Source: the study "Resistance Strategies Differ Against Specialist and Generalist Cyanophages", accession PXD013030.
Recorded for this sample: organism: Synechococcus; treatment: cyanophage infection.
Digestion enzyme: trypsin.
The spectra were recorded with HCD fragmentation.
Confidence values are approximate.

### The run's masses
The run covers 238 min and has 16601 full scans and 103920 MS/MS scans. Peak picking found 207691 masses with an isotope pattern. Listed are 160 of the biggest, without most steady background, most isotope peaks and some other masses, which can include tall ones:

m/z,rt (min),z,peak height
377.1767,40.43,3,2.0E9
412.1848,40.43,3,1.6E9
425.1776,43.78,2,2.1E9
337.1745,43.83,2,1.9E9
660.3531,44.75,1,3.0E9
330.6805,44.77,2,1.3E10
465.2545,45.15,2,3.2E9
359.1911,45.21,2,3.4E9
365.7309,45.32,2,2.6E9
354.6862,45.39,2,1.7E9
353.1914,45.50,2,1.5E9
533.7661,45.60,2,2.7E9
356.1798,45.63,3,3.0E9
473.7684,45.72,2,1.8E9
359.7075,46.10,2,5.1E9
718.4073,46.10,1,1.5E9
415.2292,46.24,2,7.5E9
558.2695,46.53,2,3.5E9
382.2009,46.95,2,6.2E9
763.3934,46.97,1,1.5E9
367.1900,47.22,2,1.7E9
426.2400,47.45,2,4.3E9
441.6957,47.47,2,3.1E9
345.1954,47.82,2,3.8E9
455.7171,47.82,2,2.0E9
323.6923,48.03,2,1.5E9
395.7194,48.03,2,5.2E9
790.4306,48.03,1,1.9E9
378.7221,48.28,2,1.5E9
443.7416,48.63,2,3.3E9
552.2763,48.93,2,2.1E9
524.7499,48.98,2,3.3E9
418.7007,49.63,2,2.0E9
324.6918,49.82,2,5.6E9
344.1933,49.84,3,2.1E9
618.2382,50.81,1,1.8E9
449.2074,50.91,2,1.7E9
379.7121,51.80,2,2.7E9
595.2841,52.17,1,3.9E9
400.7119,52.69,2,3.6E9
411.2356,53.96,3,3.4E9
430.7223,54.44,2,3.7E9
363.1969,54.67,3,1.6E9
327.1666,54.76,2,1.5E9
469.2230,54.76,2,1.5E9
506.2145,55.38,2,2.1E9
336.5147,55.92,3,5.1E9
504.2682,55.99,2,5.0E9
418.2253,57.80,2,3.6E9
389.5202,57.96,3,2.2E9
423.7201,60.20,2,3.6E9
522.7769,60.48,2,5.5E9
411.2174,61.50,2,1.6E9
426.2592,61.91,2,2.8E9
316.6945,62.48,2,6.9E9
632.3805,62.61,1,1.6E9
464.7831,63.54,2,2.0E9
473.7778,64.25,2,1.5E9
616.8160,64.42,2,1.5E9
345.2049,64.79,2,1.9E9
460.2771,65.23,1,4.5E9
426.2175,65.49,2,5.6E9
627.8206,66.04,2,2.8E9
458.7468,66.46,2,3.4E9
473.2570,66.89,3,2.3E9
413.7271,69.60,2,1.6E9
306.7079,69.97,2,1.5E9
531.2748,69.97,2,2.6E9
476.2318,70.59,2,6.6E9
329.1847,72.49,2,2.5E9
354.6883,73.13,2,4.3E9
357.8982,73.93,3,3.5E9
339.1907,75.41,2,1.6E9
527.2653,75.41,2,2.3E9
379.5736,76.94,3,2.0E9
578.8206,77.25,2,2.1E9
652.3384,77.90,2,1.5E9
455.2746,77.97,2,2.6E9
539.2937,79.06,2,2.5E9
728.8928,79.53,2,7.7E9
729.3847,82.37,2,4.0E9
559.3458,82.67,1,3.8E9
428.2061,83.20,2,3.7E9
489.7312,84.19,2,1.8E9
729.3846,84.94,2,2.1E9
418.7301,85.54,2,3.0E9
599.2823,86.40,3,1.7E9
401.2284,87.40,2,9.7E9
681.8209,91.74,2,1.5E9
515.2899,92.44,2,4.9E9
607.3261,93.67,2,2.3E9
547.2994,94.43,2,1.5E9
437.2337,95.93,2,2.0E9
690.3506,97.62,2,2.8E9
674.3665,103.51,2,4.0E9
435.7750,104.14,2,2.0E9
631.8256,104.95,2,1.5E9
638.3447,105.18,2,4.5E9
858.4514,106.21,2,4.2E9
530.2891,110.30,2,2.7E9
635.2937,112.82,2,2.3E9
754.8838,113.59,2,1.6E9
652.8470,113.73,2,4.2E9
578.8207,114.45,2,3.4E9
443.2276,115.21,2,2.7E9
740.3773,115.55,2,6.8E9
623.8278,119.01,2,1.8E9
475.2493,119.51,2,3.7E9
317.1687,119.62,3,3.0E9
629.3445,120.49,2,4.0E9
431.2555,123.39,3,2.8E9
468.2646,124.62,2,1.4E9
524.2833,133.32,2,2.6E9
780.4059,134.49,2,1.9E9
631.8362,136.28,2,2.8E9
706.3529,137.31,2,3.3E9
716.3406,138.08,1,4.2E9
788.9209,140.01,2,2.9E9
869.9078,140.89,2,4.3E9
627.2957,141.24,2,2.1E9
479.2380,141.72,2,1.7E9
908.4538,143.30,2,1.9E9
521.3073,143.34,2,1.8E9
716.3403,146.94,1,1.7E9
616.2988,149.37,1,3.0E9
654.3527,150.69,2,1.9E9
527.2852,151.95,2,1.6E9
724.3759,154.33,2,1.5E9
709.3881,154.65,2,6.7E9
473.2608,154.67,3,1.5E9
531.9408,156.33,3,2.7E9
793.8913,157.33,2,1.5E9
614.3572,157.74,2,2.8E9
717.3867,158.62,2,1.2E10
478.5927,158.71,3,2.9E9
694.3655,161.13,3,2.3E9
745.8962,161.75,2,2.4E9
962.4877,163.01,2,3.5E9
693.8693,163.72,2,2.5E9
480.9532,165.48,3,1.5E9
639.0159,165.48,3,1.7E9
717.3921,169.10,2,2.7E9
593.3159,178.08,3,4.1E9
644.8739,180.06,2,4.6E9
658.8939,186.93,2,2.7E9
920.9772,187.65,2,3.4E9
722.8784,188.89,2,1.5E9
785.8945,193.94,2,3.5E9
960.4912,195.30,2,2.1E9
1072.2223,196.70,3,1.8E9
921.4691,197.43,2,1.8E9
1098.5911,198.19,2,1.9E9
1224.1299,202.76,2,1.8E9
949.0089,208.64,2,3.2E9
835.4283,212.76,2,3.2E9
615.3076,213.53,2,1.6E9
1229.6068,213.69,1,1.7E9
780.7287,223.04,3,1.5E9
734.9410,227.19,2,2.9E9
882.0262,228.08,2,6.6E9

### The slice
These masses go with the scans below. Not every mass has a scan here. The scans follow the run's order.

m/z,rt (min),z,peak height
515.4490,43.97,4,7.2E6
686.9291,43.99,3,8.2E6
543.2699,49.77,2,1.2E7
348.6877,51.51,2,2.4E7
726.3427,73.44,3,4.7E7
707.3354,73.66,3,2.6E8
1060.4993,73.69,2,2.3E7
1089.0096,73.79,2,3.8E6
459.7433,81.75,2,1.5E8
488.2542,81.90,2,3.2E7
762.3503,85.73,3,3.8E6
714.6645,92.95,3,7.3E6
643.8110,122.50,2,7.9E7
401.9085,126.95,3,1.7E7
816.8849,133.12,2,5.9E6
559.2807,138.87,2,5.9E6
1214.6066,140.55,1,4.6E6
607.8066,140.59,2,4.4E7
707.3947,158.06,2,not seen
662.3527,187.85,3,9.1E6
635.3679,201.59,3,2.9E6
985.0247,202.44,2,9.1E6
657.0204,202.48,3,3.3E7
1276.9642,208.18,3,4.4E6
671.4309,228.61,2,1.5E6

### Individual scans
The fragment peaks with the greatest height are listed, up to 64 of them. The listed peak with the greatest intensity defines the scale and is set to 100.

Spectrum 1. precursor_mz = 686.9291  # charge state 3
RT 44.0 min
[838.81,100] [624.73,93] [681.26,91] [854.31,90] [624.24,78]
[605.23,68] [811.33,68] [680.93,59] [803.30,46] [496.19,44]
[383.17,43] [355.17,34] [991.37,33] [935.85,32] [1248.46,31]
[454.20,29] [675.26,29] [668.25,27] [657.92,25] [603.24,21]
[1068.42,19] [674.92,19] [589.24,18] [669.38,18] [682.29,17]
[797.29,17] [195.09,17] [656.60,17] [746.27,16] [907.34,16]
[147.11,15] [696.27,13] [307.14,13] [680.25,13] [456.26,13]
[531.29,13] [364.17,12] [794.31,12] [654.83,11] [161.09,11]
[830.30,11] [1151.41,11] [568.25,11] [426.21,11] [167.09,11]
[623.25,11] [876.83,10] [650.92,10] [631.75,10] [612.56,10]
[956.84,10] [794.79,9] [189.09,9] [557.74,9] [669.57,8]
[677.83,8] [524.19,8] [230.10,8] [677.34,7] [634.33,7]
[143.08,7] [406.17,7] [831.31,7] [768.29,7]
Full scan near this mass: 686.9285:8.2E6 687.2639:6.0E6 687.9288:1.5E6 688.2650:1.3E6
Possible peptides: {"STGHANNEPC(+57.02)HGEGSC(+57.02)GC(+57.02)K": "secure, 99%"}
Fragment assignments: 147.11 y1, 161.09 a2, 167.09 int. GH-CO, 189.09 b2, 195.09 int. GH, 307.14 y2, 355.17 a4, 364.17 y3, 383.17 b4, 406.17 b8²⁺, 426.21 a5, 454.20 b5, 496.19 y9²⁺, 524.19 y4, 568.25 b6, 603.24 b11²⁺, 605.23 y16³⁺, 624.24 y17³⁺, 624.73 y11²⁺, 631.75 b12²⁺, 657.92 y18³⁺, 668.25 y6, 680.25 y12-H2O²⁺, 680.93 precursor-H2O³⁺, 681.26 precursor-NH3³⁺, 682.29 b7, 696.27 b13²⁺, 746.27 y13²⁺, 768.29 b15²⁺, 794.31 b8-NH3, 794.79 y14-NH3²⁺, 797.29 y7, 803.30 y14²⁺, 811.33 b8, 830.30 y15-NH3²⁺, 838.81 y15²⁺, 854.31 y8, 876.83 b17²⁺, 907.34 y16²⁺, 935.85 y17²⁺, 956.84 b18²⁺, 991.37 y9, 1068.42 b10, 1151.41 y10, 1248.46 y11

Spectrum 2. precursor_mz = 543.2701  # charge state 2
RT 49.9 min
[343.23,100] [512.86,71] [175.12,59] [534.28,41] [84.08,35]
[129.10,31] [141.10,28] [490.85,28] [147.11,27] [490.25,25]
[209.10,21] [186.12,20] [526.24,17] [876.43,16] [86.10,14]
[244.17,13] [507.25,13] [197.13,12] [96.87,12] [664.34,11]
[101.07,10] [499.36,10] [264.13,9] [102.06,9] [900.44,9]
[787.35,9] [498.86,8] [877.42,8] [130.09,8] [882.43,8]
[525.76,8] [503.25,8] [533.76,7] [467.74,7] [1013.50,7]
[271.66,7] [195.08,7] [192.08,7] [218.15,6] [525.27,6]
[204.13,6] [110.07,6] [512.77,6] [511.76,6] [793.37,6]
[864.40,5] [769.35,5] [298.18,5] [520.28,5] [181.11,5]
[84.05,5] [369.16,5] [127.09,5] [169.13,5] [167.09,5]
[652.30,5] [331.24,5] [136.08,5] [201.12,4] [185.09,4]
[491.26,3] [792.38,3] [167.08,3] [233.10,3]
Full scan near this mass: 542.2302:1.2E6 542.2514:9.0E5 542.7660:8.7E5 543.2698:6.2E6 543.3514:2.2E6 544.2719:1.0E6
Possible peptides: not identified

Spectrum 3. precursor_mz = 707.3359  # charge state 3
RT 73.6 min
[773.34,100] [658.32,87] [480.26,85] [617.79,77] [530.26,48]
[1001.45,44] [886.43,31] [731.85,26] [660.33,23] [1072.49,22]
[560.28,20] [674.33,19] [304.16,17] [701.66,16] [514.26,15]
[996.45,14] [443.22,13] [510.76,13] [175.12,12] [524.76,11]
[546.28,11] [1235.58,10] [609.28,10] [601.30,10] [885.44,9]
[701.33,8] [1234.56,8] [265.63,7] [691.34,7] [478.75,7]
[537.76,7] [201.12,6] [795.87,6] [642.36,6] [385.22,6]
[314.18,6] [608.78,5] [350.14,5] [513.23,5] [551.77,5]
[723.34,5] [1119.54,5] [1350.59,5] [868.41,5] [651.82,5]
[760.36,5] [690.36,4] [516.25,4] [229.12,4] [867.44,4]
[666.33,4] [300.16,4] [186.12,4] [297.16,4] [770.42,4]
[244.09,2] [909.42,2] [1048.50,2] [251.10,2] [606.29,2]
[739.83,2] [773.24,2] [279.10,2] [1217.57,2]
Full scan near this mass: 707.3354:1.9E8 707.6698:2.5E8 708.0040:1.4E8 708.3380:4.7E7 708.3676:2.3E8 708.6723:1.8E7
Possible peptides: {"KGQAEKQDYADIDGAPEER": "secure, 99%"}
Fragment assignments: 175.12 y1, 186.12 b2, 201.12 int. DI-CO, 229.12 int. DI, 244.09 int. QD, 251.10 int. DY-CO, 265.63 y4²⁺, 279.10 int. DY, 297.16 b3-NH3, 300.16 int. ADI, 304.16 y2, 314.18 b3, 350.14 int. DYA, 385.22 b4, 443.22 b8²⁺, 513.23 y4-NH3, 514.26 b5, 524.76 b9²⁺, 530.26 y4, 551.77 b10-NH3²⁺, 560.28 b10²⁺, 601.30 y5, 608.78 b11-H2O²⁺, 609.28 b11-NH3²⁺, 617.79 b11²⁺, 642.36 b6, 658.32 y6, 674.33 b12²⁺, 701.33 precursor-H2O³⁺, 701.66 precursor-NH3³⁺, 723.34 b13-NH3²⁺, 731.85 b13²⁺, 739.83 y13²⁺, 760.36 b14²⁺, 770.42 b7, 773.34 y7, 795.87 b15²⁺, 867.44 b8-H2O, 868.41 b8-NH3, 885.44 b8, 886.43 y8, 996.45 y18²⁺, 1001.45 y9, 1048.50 b9, 1072.49 y10, 1119.54 b10, 1234.56 b11, 1235.58 b11 M+1, 1350.59 y12

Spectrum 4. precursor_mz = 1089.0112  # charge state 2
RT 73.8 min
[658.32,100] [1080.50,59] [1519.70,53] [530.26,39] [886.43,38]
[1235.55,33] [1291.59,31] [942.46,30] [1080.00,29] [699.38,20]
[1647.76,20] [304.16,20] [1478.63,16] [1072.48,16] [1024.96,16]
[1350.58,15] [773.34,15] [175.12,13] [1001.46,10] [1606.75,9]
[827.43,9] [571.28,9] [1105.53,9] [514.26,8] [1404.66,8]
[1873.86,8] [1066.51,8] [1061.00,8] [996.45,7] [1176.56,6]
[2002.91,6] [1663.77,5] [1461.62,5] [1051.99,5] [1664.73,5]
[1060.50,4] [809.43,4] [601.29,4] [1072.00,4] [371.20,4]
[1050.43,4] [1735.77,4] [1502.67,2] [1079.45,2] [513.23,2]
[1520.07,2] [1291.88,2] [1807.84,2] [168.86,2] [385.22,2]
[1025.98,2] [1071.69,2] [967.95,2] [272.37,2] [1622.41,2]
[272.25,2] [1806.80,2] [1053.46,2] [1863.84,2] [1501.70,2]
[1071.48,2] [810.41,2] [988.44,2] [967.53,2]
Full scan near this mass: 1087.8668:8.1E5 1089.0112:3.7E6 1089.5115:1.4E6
Possible peptides: {"(+57.02)-KGQAEKQDYADIDGAPEER": "uncertain, 45%", "K(+57.02)GQAEKQDYADIDGAPEER": "outside chance, 15%", "KGQAEK(+57.02)QDYADIDGAPEER": "outside chance, 5%", "something else": "outside chance, 35%"}
The doubt is over which residue is modified.
Fragment assignments (first sequence): 175.12 y1, 304.16 y2, 371.20 b3, 513.23 y4-NH3, 530.26 y4, 571.28 b5, 601.29 y5, 658.32 y6, 699.38 b6, 773.34 y7, 809.43 b7-H2O, 810.41 b7-NH3, 827.43 b7, 886.43 y8, 942.46 b8, 967.95 y17²⁺, 996.45 y18²⁺, 1001.46 y9, 1072.48 y10, 1080.00 precursor-H2O²⁺, 1080.50 precursor-NH3²⁺, 1105.53 b9, 1176.56 b10, 1235.55 y11, 1291.59 b11, 1350.58 y12, 1404.66 b12, 1461.62 y13-NH3, 1478.63 y13, 1501.70 b13-H2O, 1502.67 b13-NH3, 1519.70 b13, 1606.75 y14, 1647.76 b15, 1735.77 y15, 1806.80 y16, 1873.86 b17, 2002.91 b18

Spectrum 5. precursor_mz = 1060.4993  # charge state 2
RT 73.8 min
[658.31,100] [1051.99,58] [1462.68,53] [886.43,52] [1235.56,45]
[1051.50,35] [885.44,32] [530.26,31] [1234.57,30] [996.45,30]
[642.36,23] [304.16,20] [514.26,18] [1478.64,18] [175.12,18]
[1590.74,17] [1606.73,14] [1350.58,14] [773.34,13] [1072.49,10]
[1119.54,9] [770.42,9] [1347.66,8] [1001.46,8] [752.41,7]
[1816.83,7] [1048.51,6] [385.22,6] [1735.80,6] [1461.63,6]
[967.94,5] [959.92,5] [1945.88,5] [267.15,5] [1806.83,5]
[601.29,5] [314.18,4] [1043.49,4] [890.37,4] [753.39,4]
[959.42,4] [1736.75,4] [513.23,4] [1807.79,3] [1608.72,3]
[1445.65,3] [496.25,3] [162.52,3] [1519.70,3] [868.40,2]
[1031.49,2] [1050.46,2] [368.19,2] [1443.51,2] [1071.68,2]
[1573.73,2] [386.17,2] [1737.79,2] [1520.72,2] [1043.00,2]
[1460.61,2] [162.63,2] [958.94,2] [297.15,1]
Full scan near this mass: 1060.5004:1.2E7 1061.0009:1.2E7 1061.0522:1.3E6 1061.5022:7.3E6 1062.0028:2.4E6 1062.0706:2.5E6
The same neutral mass as scan 3, in a different charge state and at about the same time. Recurring here: that scan's y5, y6, y7, y8, y9, y10, y12 and y18²⁺.
Possible peptides: {"KGQAEKQDYADIDGAPEER": "secure, 99%"}
Fragment assignments: 175.12 y1, 297.15 b3-NH3, 304.16 y2, 314.18 b3, 368.19 b4-NH3, 385.22 b4, 386.17 int. GQAE, 496.25 b5-H2O, 513.23 y4-NH3, 514.26 b5, 530.26 y4, 601.29 y5, 642.36 b6, 658.31 y6, 752.41 b7-H2O, 753.39 b7-NH3, 770.42 b7, 773.34 y7, 868.40 y15²⁺, 885.44 b8, 886.43 y8, 958.94 y17-H2O²⁺, 959.42 y17-NH3²⁺, 959.92 y17-NH3²⁺ M+1, 967.94 y17²⁺, 996.45 y18²⁺, 1001.46 y9, 1031.49 b9-NH3, 1048.51 b9, 1051.50 precursor-H2O²⁺, 1051.99 precursor-NH3²⁺, 1072.49 y10, 1119.54 b10, 1234.57 b11, 1235.56 y11, 1347.66 b12, 1350.58 y12, 1445.65 b13-NH3, 1462.68 b13, 1478.64 y13, 1519.70 b14, 1573.73 b15-NH3, 1590.74 b15, 1606.73 y14, 1806.83 y16, 1816.83 b17, 1945.88 b18

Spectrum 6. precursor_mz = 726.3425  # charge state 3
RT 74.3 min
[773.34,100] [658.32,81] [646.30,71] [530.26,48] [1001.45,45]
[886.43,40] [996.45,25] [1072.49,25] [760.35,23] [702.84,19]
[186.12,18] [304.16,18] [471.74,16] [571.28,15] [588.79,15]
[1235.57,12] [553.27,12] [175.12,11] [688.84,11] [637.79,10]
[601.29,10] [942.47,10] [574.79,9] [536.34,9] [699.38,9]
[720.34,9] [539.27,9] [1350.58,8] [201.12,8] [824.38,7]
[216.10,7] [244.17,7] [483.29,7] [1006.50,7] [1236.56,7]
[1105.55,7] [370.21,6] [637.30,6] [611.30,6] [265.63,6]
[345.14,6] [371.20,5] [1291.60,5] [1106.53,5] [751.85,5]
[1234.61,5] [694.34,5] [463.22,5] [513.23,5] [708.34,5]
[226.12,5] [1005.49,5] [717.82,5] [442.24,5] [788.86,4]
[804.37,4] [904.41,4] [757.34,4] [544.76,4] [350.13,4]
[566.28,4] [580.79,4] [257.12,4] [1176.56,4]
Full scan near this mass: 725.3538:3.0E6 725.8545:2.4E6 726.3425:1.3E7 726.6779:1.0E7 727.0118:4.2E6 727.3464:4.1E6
Against scan 3, the neutral mass is about 57.02 Da heavier. Recurring here: that scan's y5, y6, y7, y8, y9, y10, y12 and y18²⁺. Moved by the same mass: that scan's b3 to 371.20, b4 to 442.24, b5 to 571.28, b6 to 699.38, b8 to 942.47.
Possible peptides: {"(+57.02)-KGQAEKQDYADIDGAPEER": "favoured, 65%", "K(+57.02)GQAEKQDYADIDGAPEER": "outside chance, 10%", "something else": "outside chance, 25%"}
The doubt is over which residue is modified.
Fragment assignments (first sequence): 175.12 y1, 186.12 b1, 226.12 b2-NH3, 257.12 int. GQA, 265.63 y4²⁺, 304.16 y2, 350.13 int. DYA, 371.20 b3, 442.24 b4, 463.22 b8-NH3²⁺, 471.74 b8²⁺, 513.23 y4-NH3, 530.26 y4, 544.76 b9-NH3²⁺, 553.27 b9²⁺, 571.28 b5, 588.79 b10²⁺, 601.29 y5, 637.30 b11-H2O²⁺, 637.79 b11-NH3²⁺, 646.30 b11²⁺, 658.32 y6, 699.38 b6, 702.84 b12²⁺, 720.34 precursor-H2O³⁺, 751.85 b13-NH3²⁺, 760.35 b13²⁺, 773.34 y7, 788.86 b14²⁺, 824.38 b15²⁺, 886.43 y8, 942.47 b8, 996.45 y18²⁺, 1001.45 y9, 1072.49 y10, 1176.56 b10, 1350.58 y12

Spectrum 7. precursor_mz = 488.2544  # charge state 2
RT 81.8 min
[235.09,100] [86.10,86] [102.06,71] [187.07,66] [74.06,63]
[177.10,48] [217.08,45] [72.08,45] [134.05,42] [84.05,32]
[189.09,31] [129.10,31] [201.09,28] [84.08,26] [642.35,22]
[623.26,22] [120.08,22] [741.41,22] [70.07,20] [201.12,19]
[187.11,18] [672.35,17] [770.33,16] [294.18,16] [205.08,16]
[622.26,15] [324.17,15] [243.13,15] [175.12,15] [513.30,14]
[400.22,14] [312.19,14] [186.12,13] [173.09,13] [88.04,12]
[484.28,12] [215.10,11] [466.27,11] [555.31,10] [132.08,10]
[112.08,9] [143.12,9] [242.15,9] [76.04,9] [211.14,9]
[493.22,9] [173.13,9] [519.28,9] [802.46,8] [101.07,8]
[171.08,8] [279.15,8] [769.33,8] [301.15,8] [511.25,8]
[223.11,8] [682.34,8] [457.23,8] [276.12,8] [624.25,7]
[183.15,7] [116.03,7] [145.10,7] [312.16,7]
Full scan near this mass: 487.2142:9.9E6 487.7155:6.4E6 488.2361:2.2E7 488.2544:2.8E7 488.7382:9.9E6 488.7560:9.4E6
Possible peptides: none found

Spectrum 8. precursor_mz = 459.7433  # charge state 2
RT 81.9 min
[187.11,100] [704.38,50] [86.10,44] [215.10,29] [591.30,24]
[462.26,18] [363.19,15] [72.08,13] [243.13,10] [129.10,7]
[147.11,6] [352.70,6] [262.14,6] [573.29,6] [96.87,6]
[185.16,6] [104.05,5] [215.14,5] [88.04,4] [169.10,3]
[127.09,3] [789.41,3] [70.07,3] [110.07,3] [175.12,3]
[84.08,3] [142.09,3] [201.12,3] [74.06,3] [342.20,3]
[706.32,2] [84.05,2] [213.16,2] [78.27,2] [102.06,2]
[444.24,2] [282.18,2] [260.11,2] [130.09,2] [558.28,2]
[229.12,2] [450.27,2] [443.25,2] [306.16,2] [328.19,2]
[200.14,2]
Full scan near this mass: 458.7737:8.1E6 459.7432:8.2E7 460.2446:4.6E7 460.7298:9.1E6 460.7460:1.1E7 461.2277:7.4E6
Possible peptides: {"DVIEVTDK": "secure, 99%"}
Fragment assignments: 72.08 Imm-V, 74.06 Imm-T, 84.05 Imm-E-H2O, 84.08 Imm-K-NH3, 86.10 Imm-L/I, 88.04 a1, 102.06 Imm-E, 129.10 y1-H2O, 130.09 y1-NH3, 147.11 y1, 185.16 int. VI-CO, 187.11 a2, 201.12 int. VT, 213.16 int. VI, 215.10 b2, 229.12 int. EV, 243.13 int. IE, 262.14 y2, 328.19 b3, 342.20 int. VIE, 352.70 y6²⁺, 363.19 y3, 443.25 int. IEVT, 444.24 y4-H2O, 462.26 y4, 573.29 y5-H2O, 591.30 y5, 704.38 y6

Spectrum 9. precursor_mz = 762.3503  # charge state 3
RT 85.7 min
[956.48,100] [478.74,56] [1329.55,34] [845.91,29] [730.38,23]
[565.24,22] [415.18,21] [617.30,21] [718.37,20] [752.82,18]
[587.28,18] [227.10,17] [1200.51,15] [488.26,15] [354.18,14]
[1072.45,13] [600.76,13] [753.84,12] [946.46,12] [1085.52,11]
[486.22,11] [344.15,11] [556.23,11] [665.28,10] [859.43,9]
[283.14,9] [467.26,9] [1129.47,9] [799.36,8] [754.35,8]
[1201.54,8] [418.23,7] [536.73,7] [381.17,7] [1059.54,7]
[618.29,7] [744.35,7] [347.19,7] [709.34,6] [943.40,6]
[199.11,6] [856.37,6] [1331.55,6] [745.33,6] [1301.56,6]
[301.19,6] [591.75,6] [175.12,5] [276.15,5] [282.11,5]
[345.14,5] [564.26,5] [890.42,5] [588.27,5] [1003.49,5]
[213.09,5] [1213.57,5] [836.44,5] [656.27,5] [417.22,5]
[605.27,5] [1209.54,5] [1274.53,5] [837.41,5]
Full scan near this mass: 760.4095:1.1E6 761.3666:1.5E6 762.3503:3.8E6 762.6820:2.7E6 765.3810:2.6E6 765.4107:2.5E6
Possible peptides: {"TAREEPDGSEGAEPEIEANAGR": "secure, 99%"}
Fragment assignments: 175.12 y1, 199.11 int. EP-CO, 213.09 int. PD, 227.10 int. EP, 345.14 int. SEGA, 417.22 y4, 478.74 y9²⁺, 488.26 y5, 536.73 b10²⁺, 556.23 b11-H2O²⁺, 565.24 b11²⁺, 587.28 b5, 591.75 b12-H2O²⁺, 600.76 b12²⁺, 617.30 y6, 656.27 b13-H2O²⁺, 665.28 b13²⁺, 730.38 y7, 799.36 b7, 856.37 b8, 859.43 y8, 956.48 y9, 1072.45 b10, 1085.52 y10, 1129.47 b11, 1200.51 b12, 1213.57 y12, 1301.56 a13, 1329.55 b13

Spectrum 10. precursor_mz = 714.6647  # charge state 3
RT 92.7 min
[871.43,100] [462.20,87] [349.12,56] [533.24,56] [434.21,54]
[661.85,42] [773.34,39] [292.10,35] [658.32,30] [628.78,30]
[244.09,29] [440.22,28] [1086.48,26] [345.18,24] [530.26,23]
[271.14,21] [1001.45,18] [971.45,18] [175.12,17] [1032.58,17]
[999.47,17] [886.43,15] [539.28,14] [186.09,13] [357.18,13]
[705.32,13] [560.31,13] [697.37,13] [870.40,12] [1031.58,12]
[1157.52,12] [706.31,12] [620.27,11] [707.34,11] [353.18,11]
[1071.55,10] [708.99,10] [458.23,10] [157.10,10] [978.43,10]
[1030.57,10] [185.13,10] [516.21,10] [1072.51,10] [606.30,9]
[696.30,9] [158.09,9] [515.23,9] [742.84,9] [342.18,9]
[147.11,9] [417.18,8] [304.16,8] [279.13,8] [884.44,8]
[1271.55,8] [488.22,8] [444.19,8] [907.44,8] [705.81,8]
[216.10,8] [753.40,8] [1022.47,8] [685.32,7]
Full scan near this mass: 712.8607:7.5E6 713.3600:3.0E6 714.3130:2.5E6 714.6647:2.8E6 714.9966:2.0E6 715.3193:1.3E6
Possible peptides: {"KGQAEKQDYADIDGAPEER, carrying a sodium ion in place of a proton (+21.982 Da) at an undetermined site": "uncertain, 40%", "something else": "uncertain, 60%"}
Fragment assignments: 158.09 y1-NH3, 175.12 y1, 304.16 y2, 530.26 y4, 620.27 b11-NH3²⁺, 628.78 b11²⁺, 658.32 y6, 685.32 b12²⁺, 708.99 precursor-NH3³⁺, 742.84 b13²⁺, 773.34 y7, 886.43 y8, 1001.45 y9

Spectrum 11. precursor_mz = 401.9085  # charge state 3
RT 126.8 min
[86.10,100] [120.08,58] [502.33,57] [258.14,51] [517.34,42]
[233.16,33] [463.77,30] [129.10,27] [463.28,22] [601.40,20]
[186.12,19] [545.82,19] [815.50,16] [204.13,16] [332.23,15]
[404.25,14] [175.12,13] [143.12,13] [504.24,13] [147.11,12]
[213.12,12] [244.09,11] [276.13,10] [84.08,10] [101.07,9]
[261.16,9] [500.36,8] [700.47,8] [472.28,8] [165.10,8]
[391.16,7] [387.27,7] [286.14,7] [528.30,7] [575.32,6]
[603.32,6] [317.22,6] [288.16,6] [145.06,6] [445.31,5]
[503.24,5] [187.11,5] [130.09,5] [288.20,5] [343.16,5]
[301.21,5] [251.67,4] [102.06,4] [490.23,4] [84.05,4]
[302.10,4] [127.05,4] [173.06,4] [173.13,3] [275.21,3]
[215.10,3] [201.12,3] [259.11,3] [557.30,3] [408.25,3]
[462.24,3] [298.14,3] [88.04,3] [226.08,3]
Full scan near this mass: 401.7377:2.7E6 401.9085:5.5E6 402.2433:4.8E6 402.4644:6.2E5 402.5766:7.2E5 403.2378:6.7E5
Possible peptides: {"ISADDVRKVAK at M+2": "uncertain, 50%", "something else": "uncertain, 50%"}
Fragment assignments: 84.08 Imm-K-NH3, 86.10 Imm-L/I, 88.04 Imm-D, 129.10 y1-H2O, 130.09 y1-NH3, 147.11 y1, 173.13 a2, 201.12 b2, 301.21 y5²⁺, 302.10 int. ADD, 317.22 y3, 408.25 y7²⁺, 445.31 y4, 528.30 b10²⁺, 601.40 y5, 700.47 y6, 815.50 y7

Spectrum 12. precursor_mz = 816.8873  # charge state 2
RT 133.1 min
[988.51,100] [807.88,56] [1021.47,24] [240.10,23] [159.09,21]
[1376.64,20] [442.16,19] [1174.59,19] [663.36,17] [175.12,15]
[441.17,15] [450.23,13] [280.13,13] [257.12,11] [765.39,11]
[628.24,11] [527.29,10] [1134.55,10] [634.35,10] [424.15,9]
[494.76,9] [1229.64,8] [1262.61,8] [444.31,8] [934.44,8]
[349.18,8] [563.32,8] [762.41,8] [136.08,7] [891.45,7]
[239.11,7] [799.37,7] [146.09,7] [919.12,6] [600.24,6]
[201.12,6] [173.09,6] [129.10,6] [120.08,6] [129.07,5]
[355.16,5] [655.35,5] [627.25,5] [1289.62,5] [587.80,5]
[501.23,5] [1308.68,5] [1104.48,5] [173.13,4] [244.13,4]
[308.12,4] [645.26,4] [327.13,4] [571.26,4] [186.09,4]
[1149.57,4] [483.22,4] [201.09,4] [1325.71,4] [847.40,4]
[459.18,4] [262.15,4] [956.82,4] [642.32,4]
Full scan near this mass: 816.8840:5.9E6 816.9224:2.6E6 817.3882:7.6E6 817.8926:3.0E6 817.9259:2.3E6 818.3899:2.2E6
Possible peptides: {"QQSDWPEQALTSSR": "secure, 99%"}
Fragment assignments: 159.09 Imm-W, 175.12 y1, 239.11 b2-H2O, 240.10 b2-NH3, 257.12 b2, 262.15 y2, 327.13 b3-NH3, 349.18 y3, 355.16 int. PEQ, 441.17 b4-H2O, 442.16 b4-NH3, 450.23 y4, 459.18 b4, 494.76 y9²⁺, 563.32 y5, 587.80 y10²⁺, 627.25 b5-H2O, 628.24 b5-NH3, 634.35 y6, 645.26 b5, 762.41 y7, 807.88 precursor-H2O²⁺, 891.45 y8, 988.51 y9, 1174.59 y10, 1289.62 y11, 1376.64 y12

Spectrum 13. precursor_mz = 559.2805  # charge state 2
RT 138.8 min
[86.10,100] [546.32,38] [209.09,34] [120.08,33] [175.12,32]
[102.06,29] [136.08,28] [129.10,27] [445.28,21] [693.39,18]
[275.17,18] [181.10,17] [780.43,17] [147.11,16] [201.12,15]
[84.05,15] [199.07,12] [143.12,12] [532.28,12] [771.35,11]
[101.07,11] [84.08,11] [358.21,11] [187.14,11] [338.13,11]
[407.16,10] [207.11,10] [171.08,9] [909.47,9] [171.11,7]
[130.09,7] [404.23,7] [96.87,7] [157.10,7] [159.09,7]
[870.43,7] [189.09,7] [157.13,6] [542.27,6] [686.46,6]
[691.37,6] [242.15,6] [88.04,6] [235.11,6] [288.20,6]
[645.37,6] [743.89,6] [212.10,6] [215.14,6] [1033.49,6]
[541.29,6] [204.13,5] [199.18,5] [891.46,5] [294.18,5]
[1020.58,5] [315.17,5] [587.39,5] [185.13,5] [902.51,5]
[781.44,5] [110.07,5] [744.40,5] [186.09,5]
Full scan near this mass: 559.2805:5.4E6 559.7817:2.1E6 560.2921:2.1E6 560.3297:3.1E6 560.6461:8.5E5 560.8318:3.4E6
Possible peptides: {"(-17.03)-QPESFTGLGAK": "secure, 99%"}
Fragment assignments: 84.05 a1, 84.08 Imm-K-NH3, 86.10 Imm-L/I, 101.07 Imm-Q, 102.06 Imm-E, 120.08 Imm-F, 129.10 y1-H2O, 130.09 y1-NH3, 143.12 int. GL-CO, 147.11 y1, 171.11 int. GL, 181.10 a2, 201.12 y2-NH3, 207.11 int. SF-CO, 209.09 b2, 235.11 int. SF, 242.15 int. LGA, 275.17 y3, 338.13 b3, 407.16 b4-H2O, 445.28 y5, 546.32 y6, 693.39 y7, 780.43 y8, 891.46 y9-H2O, 909.47 y9

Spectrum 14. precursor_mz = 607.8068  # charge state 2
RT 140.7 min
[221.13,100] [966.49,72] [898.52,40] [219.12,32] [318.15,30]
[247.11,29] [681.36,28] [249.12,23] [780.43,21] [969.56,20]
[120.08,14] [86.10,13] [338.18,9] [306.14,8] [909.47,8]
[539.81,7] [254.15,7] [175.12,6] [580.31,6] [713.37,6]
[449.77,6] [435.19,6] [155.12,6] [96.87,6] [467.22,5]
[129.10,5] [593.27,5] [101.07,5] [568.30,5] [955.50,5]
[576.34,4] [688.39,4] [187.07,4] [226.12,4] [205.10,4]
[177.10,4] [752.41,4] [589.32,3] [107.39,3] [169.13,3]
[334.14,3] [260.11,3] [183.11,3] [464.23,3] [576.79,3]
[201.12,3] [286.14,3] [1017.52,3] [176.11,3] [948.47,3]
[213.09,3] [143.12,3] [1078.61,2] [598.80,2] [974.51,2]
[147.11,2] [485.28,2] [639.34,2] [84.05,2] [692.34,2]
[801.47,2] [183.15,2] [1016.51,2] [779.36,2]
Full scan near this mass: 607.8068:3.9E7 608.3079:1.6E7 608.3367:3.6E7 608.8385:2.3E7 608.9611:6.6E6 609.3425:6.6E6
Possible peptides: {"TFGEVTLEYR": "secure, 99%"}
Fragment assignments: 84.05 Imm-E-H2O, 86.10 Imm-L/I, 120.08 Imm-F, 175.12 y1, 177.10 int. FG-CO, 183.11 int. VT-H2O, 187.07 int. GE, 201.12 int. VT, 205.10 int. FG, 221.13 a2, 249.12 b2, 286.14 int. GEV, 306.14 b3, 334.14 int. FGE, 338.18 y2, 435.19 b4, 467.22 y3, 580.31 y4, 598.80 precursor-H2O²⁺, 681.36 y5, 780.43 y6, 909.47 y7, 948.47 y8-H2O, 966.49 y8
Probably mixed in: M(+15.99)VAPIVEEIAK (2+, m/z 608.34): 147.11 y1, 247.11 b2, 318.15 b3, 589.32 y5, 688.39 y6, 801.47 y7, 898.52 y8, 969.56 y9

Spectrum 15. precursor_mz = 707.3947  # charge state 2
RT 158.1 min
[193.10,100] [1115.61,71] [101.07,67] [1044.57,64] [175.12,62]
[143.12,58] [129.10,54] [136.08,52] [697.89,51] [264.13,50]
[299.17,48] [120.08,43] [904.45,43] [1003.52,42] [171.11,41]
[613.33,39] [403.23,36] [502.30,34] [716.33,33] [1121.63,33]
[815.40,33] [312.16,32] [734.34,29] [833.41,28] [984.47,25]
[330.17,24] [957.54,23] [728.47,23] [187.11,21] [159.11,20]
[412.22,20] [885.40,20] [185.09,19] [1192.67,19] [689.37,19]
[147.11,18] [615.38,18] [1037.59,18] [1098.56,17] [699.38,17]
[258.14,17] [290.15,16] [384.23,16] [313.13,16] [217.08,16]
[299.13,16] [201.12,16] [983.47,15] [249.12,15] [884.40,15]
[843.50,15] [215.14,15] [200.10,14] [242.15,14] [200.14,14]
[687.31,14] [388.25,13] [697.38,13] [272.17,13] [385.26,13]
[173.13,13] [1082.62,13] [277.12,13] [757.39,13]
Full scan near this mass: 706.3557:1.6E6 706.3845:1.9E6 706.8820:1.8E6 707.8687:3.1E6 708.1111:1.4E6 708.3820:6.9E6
Possible peptides: {"GLQASNDLLVLDR": "probable, 90%"}
Fragment assignments: 101.07 Imm-Q, 143.12 a2, 171.11 b2, 175.12 y1, 290.15 y2, 299.17 b3, 403.23 y3, 502.30 y4, 613.33 y11-H2O²⁺, 615.38 y5, 728.47 y6, 843.50 y7, 957.54 y8, 1044.57 y9, 1115.61 y10

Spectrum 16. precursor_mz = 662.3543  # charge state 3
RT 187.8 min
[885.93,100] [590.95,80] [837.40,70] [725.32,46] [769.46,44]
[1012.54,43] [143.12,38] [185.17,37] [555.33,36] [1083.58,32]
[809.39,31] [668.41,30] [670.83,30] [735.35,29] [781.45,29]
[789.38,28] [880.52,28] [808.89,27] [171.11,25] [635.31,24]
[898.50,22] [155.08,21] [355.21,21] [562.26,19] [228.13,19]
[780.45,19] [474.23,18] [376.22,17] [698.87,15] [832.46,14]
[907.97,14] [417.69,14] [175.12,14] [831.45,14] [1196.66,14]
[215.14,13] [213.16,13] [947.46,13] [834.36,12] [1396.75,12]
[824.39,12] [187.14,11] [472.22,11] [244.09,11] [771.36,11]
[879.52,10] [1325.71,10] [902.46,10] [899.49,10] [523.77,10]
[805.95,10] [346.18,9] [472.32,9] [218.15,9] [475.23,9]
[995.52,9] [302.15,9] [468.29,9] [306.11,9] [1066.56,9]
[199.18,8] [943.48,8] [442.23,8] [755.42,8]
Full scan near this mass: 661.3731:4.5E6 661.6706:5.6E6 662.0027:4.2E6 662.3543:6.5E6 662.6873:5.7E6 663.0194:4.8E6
Possible peptides: {"VAGM(+15.99)TLAELANETLSLHAK": "secure, 99%"}
Fragment assignments: 143.12 a2, 171.11 b2, 218.15 y2, 228.13 b3, 306.11 int. GM(+15.99)T, 355.21 y3, 376.22 y7-H2O²⁺, 468.29 y4, 555.33 y5, 668.41 y6, 698.87 y13²⁺, 755.42 y14²⁺, 769.46 y7, 771.36 b8-H2O, 789.38 b8, 805.95 y15²⁺, 898.50 y8, 902.46 b9, 907.97 y17²⁺, 943.48 y18²⁺, 995.52 y9-NH3, 1012.54 y9, 1066.56 y10-NH3, 1083.58 y10, 1196.66 y11, 1325.71 y12, 1396.75 y13

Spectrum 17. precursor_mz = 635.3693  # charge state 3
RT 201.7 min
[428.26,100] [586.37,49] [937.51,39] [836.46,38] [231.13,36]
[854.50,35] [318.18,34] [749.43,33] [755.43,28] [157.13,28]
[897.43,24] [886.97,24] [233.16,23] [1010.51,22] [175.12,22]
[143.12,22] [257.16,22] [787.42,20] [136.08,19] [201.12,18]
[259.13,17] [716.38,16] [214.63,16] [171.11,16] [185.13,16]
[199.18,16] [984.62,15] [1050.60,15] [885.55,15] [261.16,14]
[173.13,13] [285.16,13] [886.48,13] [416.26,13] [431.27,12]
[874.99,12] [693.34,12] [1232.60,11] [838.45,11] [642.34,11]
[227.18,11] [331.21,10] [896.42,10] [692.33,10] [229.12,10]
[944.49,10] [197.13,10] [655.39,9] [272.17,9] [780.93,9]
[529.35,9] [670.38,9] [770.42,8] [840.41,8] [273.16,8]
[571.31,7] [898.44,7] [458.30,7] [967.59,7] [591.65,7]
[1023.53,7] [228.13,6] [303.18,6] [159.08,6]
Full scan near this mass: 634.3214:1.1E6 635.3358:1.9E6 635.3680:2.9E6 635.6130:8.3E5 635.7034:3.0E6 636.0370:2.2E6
Possible peptides: {"ALKDVDLVLTSYGLLQR": "secure, 99%"}
Fragment assignments: 136.08 Imm-Y, 157.13 a2, 175.12 y1, 185.13 b2, 303.18 y2, 416.26 y3, 529.35 y4, 586.37 y5, 642.34 b6, 749.43 y6, 755.43 b7, 836.46 y7, 854.50 b8, 937.51 y8, 967.59 b9, 1050.60 y9

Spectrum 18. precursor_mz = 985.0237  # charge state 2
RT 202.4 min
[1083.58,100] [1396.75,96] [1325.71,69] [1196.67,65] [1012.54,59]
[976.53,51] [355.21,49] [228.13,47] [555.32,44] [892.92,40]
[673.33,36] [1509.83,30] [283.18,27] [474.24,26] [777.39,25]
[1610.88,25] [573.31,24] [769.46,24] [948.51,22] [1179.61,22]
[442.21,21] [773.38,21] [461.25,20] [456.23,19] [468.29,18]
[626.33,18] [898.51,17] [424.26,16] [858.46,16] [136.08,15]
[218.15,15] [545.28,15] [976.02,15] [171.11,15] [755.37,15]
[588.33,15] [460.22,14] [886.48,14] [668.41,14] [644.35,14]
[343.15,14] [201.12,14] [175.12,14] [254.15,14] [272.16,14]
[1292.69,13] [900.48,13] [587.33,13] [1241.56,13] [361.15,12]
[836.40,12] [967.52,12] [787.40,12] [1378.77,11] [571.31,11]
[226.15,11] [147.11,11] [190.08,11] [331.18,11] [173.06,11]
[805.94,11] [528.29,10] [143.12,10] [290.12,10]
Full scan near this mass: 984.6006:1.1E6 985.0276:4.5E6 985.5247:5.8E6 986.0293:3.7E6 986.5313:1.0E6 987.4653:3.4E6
Against scan 16, this peptide measures about 16.01 Da lighter. Shared peaks include that scan's y7, y8, y9, y10, y11, y12, y13 and y15²⁺. Shifted by that mass: scan 16's b8 to 773.38.
Possible peptides: {"VAGMTLAELANETLSLHAK": "secure, 99%"}
Fragment assignments: 143.12 a2, 147.11 y1, 171.11 b2, 201.12 y2-NH3, 218.15 y2, 228.13 b3, 290.12 int. GMT, 355.21 y3, 361.15 int. AGMT, 442.21 b5-H2O, 460.22 b5, 468.29 y4, 555.32 y5, 573.31 b6, 626.33 b7-H2O, 644.35 b7, 668.41 y6, 755.37 b8-H2O, 769.46 y7, 773.38 b8, 805.94 y15²⁺, 886.48 b9, 898.51 y8, 976.02 precursor-H2O²⁺, 1012.54 y9, 1083.58 y10, 1196.67 y11, 1325.71 y12, 1396.75 y13, 1509.83 y14, 1610.88 y15

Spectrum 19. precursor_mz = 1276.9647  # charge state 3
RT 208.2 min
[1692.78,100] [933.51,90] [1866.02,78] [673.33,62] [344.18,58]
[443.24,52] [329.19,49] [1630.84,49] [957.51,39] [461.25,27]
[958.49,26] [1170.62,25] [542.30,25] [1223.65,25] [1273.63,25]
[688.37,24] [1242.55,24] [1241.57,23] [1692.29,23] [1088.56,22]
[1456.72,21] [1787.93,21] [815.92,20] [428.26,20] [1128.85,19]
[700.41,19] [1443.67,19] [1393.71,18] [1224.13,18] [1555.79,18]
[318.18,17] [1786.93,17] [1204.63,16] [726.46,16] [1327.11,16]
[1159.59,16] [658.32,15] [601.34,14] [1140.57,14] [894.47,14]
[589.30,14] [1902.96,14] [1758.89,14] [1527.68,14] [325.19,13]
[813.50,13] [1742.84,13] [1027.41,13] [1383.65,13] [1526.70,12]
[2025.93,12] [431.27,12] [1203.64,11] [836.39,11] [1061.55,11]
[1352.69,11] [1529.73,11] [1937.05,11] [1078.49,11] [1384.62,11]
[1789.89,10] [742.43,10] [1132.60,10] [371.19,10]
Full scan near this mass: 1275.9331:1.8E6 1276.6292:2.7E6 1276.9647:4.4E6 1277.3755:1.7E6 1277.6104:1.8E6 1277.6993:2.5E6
Possible peptides: {"VIPVQYIN(+0.98)GNAPANC(+57.02)DQGGVQPFLNAMGGTTVVNPGR at M+2": "favoured, 70%", "VIPVQYINGN(+0.98)APANC(+57.02)DQGGVQPFLNAMGGTTVVNPGR at M+2": "outside chance, 15%"}
Fragment assignments (first sequence): 325.19 int. PVQ, 329.19 y3, 443.24 y4, 542.30 y5, 601.34 int. PVQYI, 700.41 b6, 742.43 y7, 813.50 b7, 815.92 y16²⁺, 957.51 y10, 1088.56 y11, 1159.59 y12, 1170.62 b11, 1273.63 y13, 1630.84 y16, 1758.89 y17

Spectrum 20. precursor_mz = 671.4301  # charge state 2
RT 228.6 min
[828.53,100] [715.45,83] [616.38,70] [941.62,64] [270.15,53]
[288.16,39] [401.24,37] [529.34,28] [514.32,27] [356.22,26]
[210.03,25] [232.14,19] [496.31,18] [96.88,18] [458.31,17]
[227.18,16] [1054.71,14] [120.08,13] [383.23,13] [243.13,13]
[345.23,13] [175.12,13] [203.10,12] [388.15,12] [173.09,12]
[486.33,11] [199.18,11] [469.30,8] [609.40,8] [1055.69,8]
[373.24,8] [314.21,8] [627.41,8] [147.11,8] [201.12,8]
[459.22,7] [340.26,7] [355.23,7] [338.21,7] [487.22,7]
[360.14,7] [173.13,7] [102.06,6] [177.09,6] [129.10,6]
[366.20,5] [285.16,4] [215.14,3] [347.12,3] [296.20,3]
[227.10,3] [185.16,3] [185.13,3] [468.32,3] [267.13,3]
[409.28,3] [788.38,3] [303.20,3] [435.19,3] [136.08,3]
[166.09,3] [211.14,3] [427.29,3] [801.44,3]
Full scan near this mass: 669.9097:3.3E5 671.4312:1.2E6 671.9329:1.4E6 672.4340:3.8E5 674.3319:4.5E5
Possible peptides: {"SSLLLLVSALIGR": "secure, 99%"}
Fragment assignments: 173.13 int. SL-CO, 175.12 y1, 185.13 int. AL, 199.18 int. LL-CO, 201.12 int. SL, 227.18 int. LL, 232.14 y2, 270.15 b3-H2O, 288.16 b3, 296.20 int. SLL-H2O, 314.21 int. SLL, 340.26 int. LLL, 345.23 y3, 355.23 int. ALIG, 373.24 a4, 383.23 b4-H2O, 401.24 b4, 427.29 int. SLLL, 458.31 y4, 486.33 a5, 496.31 b5-H2O, 514.32 b5, 529.34 y5, 609.40 b6-H2O, 616.38 y6, 627.41 b6, 715.45 y7, 828.53 y8, 941.62 y9, 1054.71 y10

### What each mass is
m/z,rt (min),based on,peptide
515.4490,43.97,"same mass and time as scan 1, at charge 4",STGHANNEPC(+57.02)HGEGSC(+57.02)GC(+57.02)K
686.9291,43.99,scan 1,STGHANNEPC(+57.02)HGEGSC(+57.02)GC(+57.02)K
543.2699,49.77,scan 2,no label
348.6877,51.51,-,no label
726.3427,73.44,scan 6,(+57.02)-KGQAEKQDYADIDGAPEER (uncertain)
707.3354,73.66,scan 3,KGQAEKQDYADIDGAPEER
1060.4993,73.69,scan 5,KGQAEKQDYADIDGAPEER
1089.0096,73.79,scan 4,(+57.02)-KGQAEKQDYADIDGAPEER (only a guess)
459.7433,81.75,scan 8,DVIEVTDK
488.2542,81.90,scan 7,no label
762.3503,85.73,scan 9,TAREEPDGSEGAEPEIEANAGR
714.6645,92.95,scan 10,KGQAEKQDYADIDGAPEER with a sodium ion in place of a proton (+21.982 Da); the site is not settled (only a guess)
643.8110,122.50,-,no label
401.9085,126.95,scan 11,ISADDVRKVAK at M+2 (only a guess)
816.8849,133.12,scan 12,QQSDWPEQALTSSR
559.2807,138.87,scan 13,(-17.03)-QPESFTGLGAK
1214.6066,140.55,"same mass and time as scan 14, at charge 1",TFGEVTLEYR
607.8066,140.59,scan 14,TFGEVTLEYR
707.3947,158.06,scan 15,GLQASNDLLVLDR
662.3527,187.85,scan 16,VAGM(+15.99)TLAELANETLSLHAK
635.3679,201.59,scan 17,ALKDVDLVLTSYGLLQR
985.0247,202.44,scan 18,VAGMTLAELANETLSLHAK
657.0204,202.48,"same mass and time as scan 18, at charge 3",VAGMTLAELANETLSLHAK
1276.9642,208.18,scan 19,VIPVQYIN(+0.98)GNAPANC(+57.02)DQGGVQPFLNAMGGTTVVNPGR at M+2 (uncertain)
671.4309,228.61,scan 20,SSLLLLVSALIGR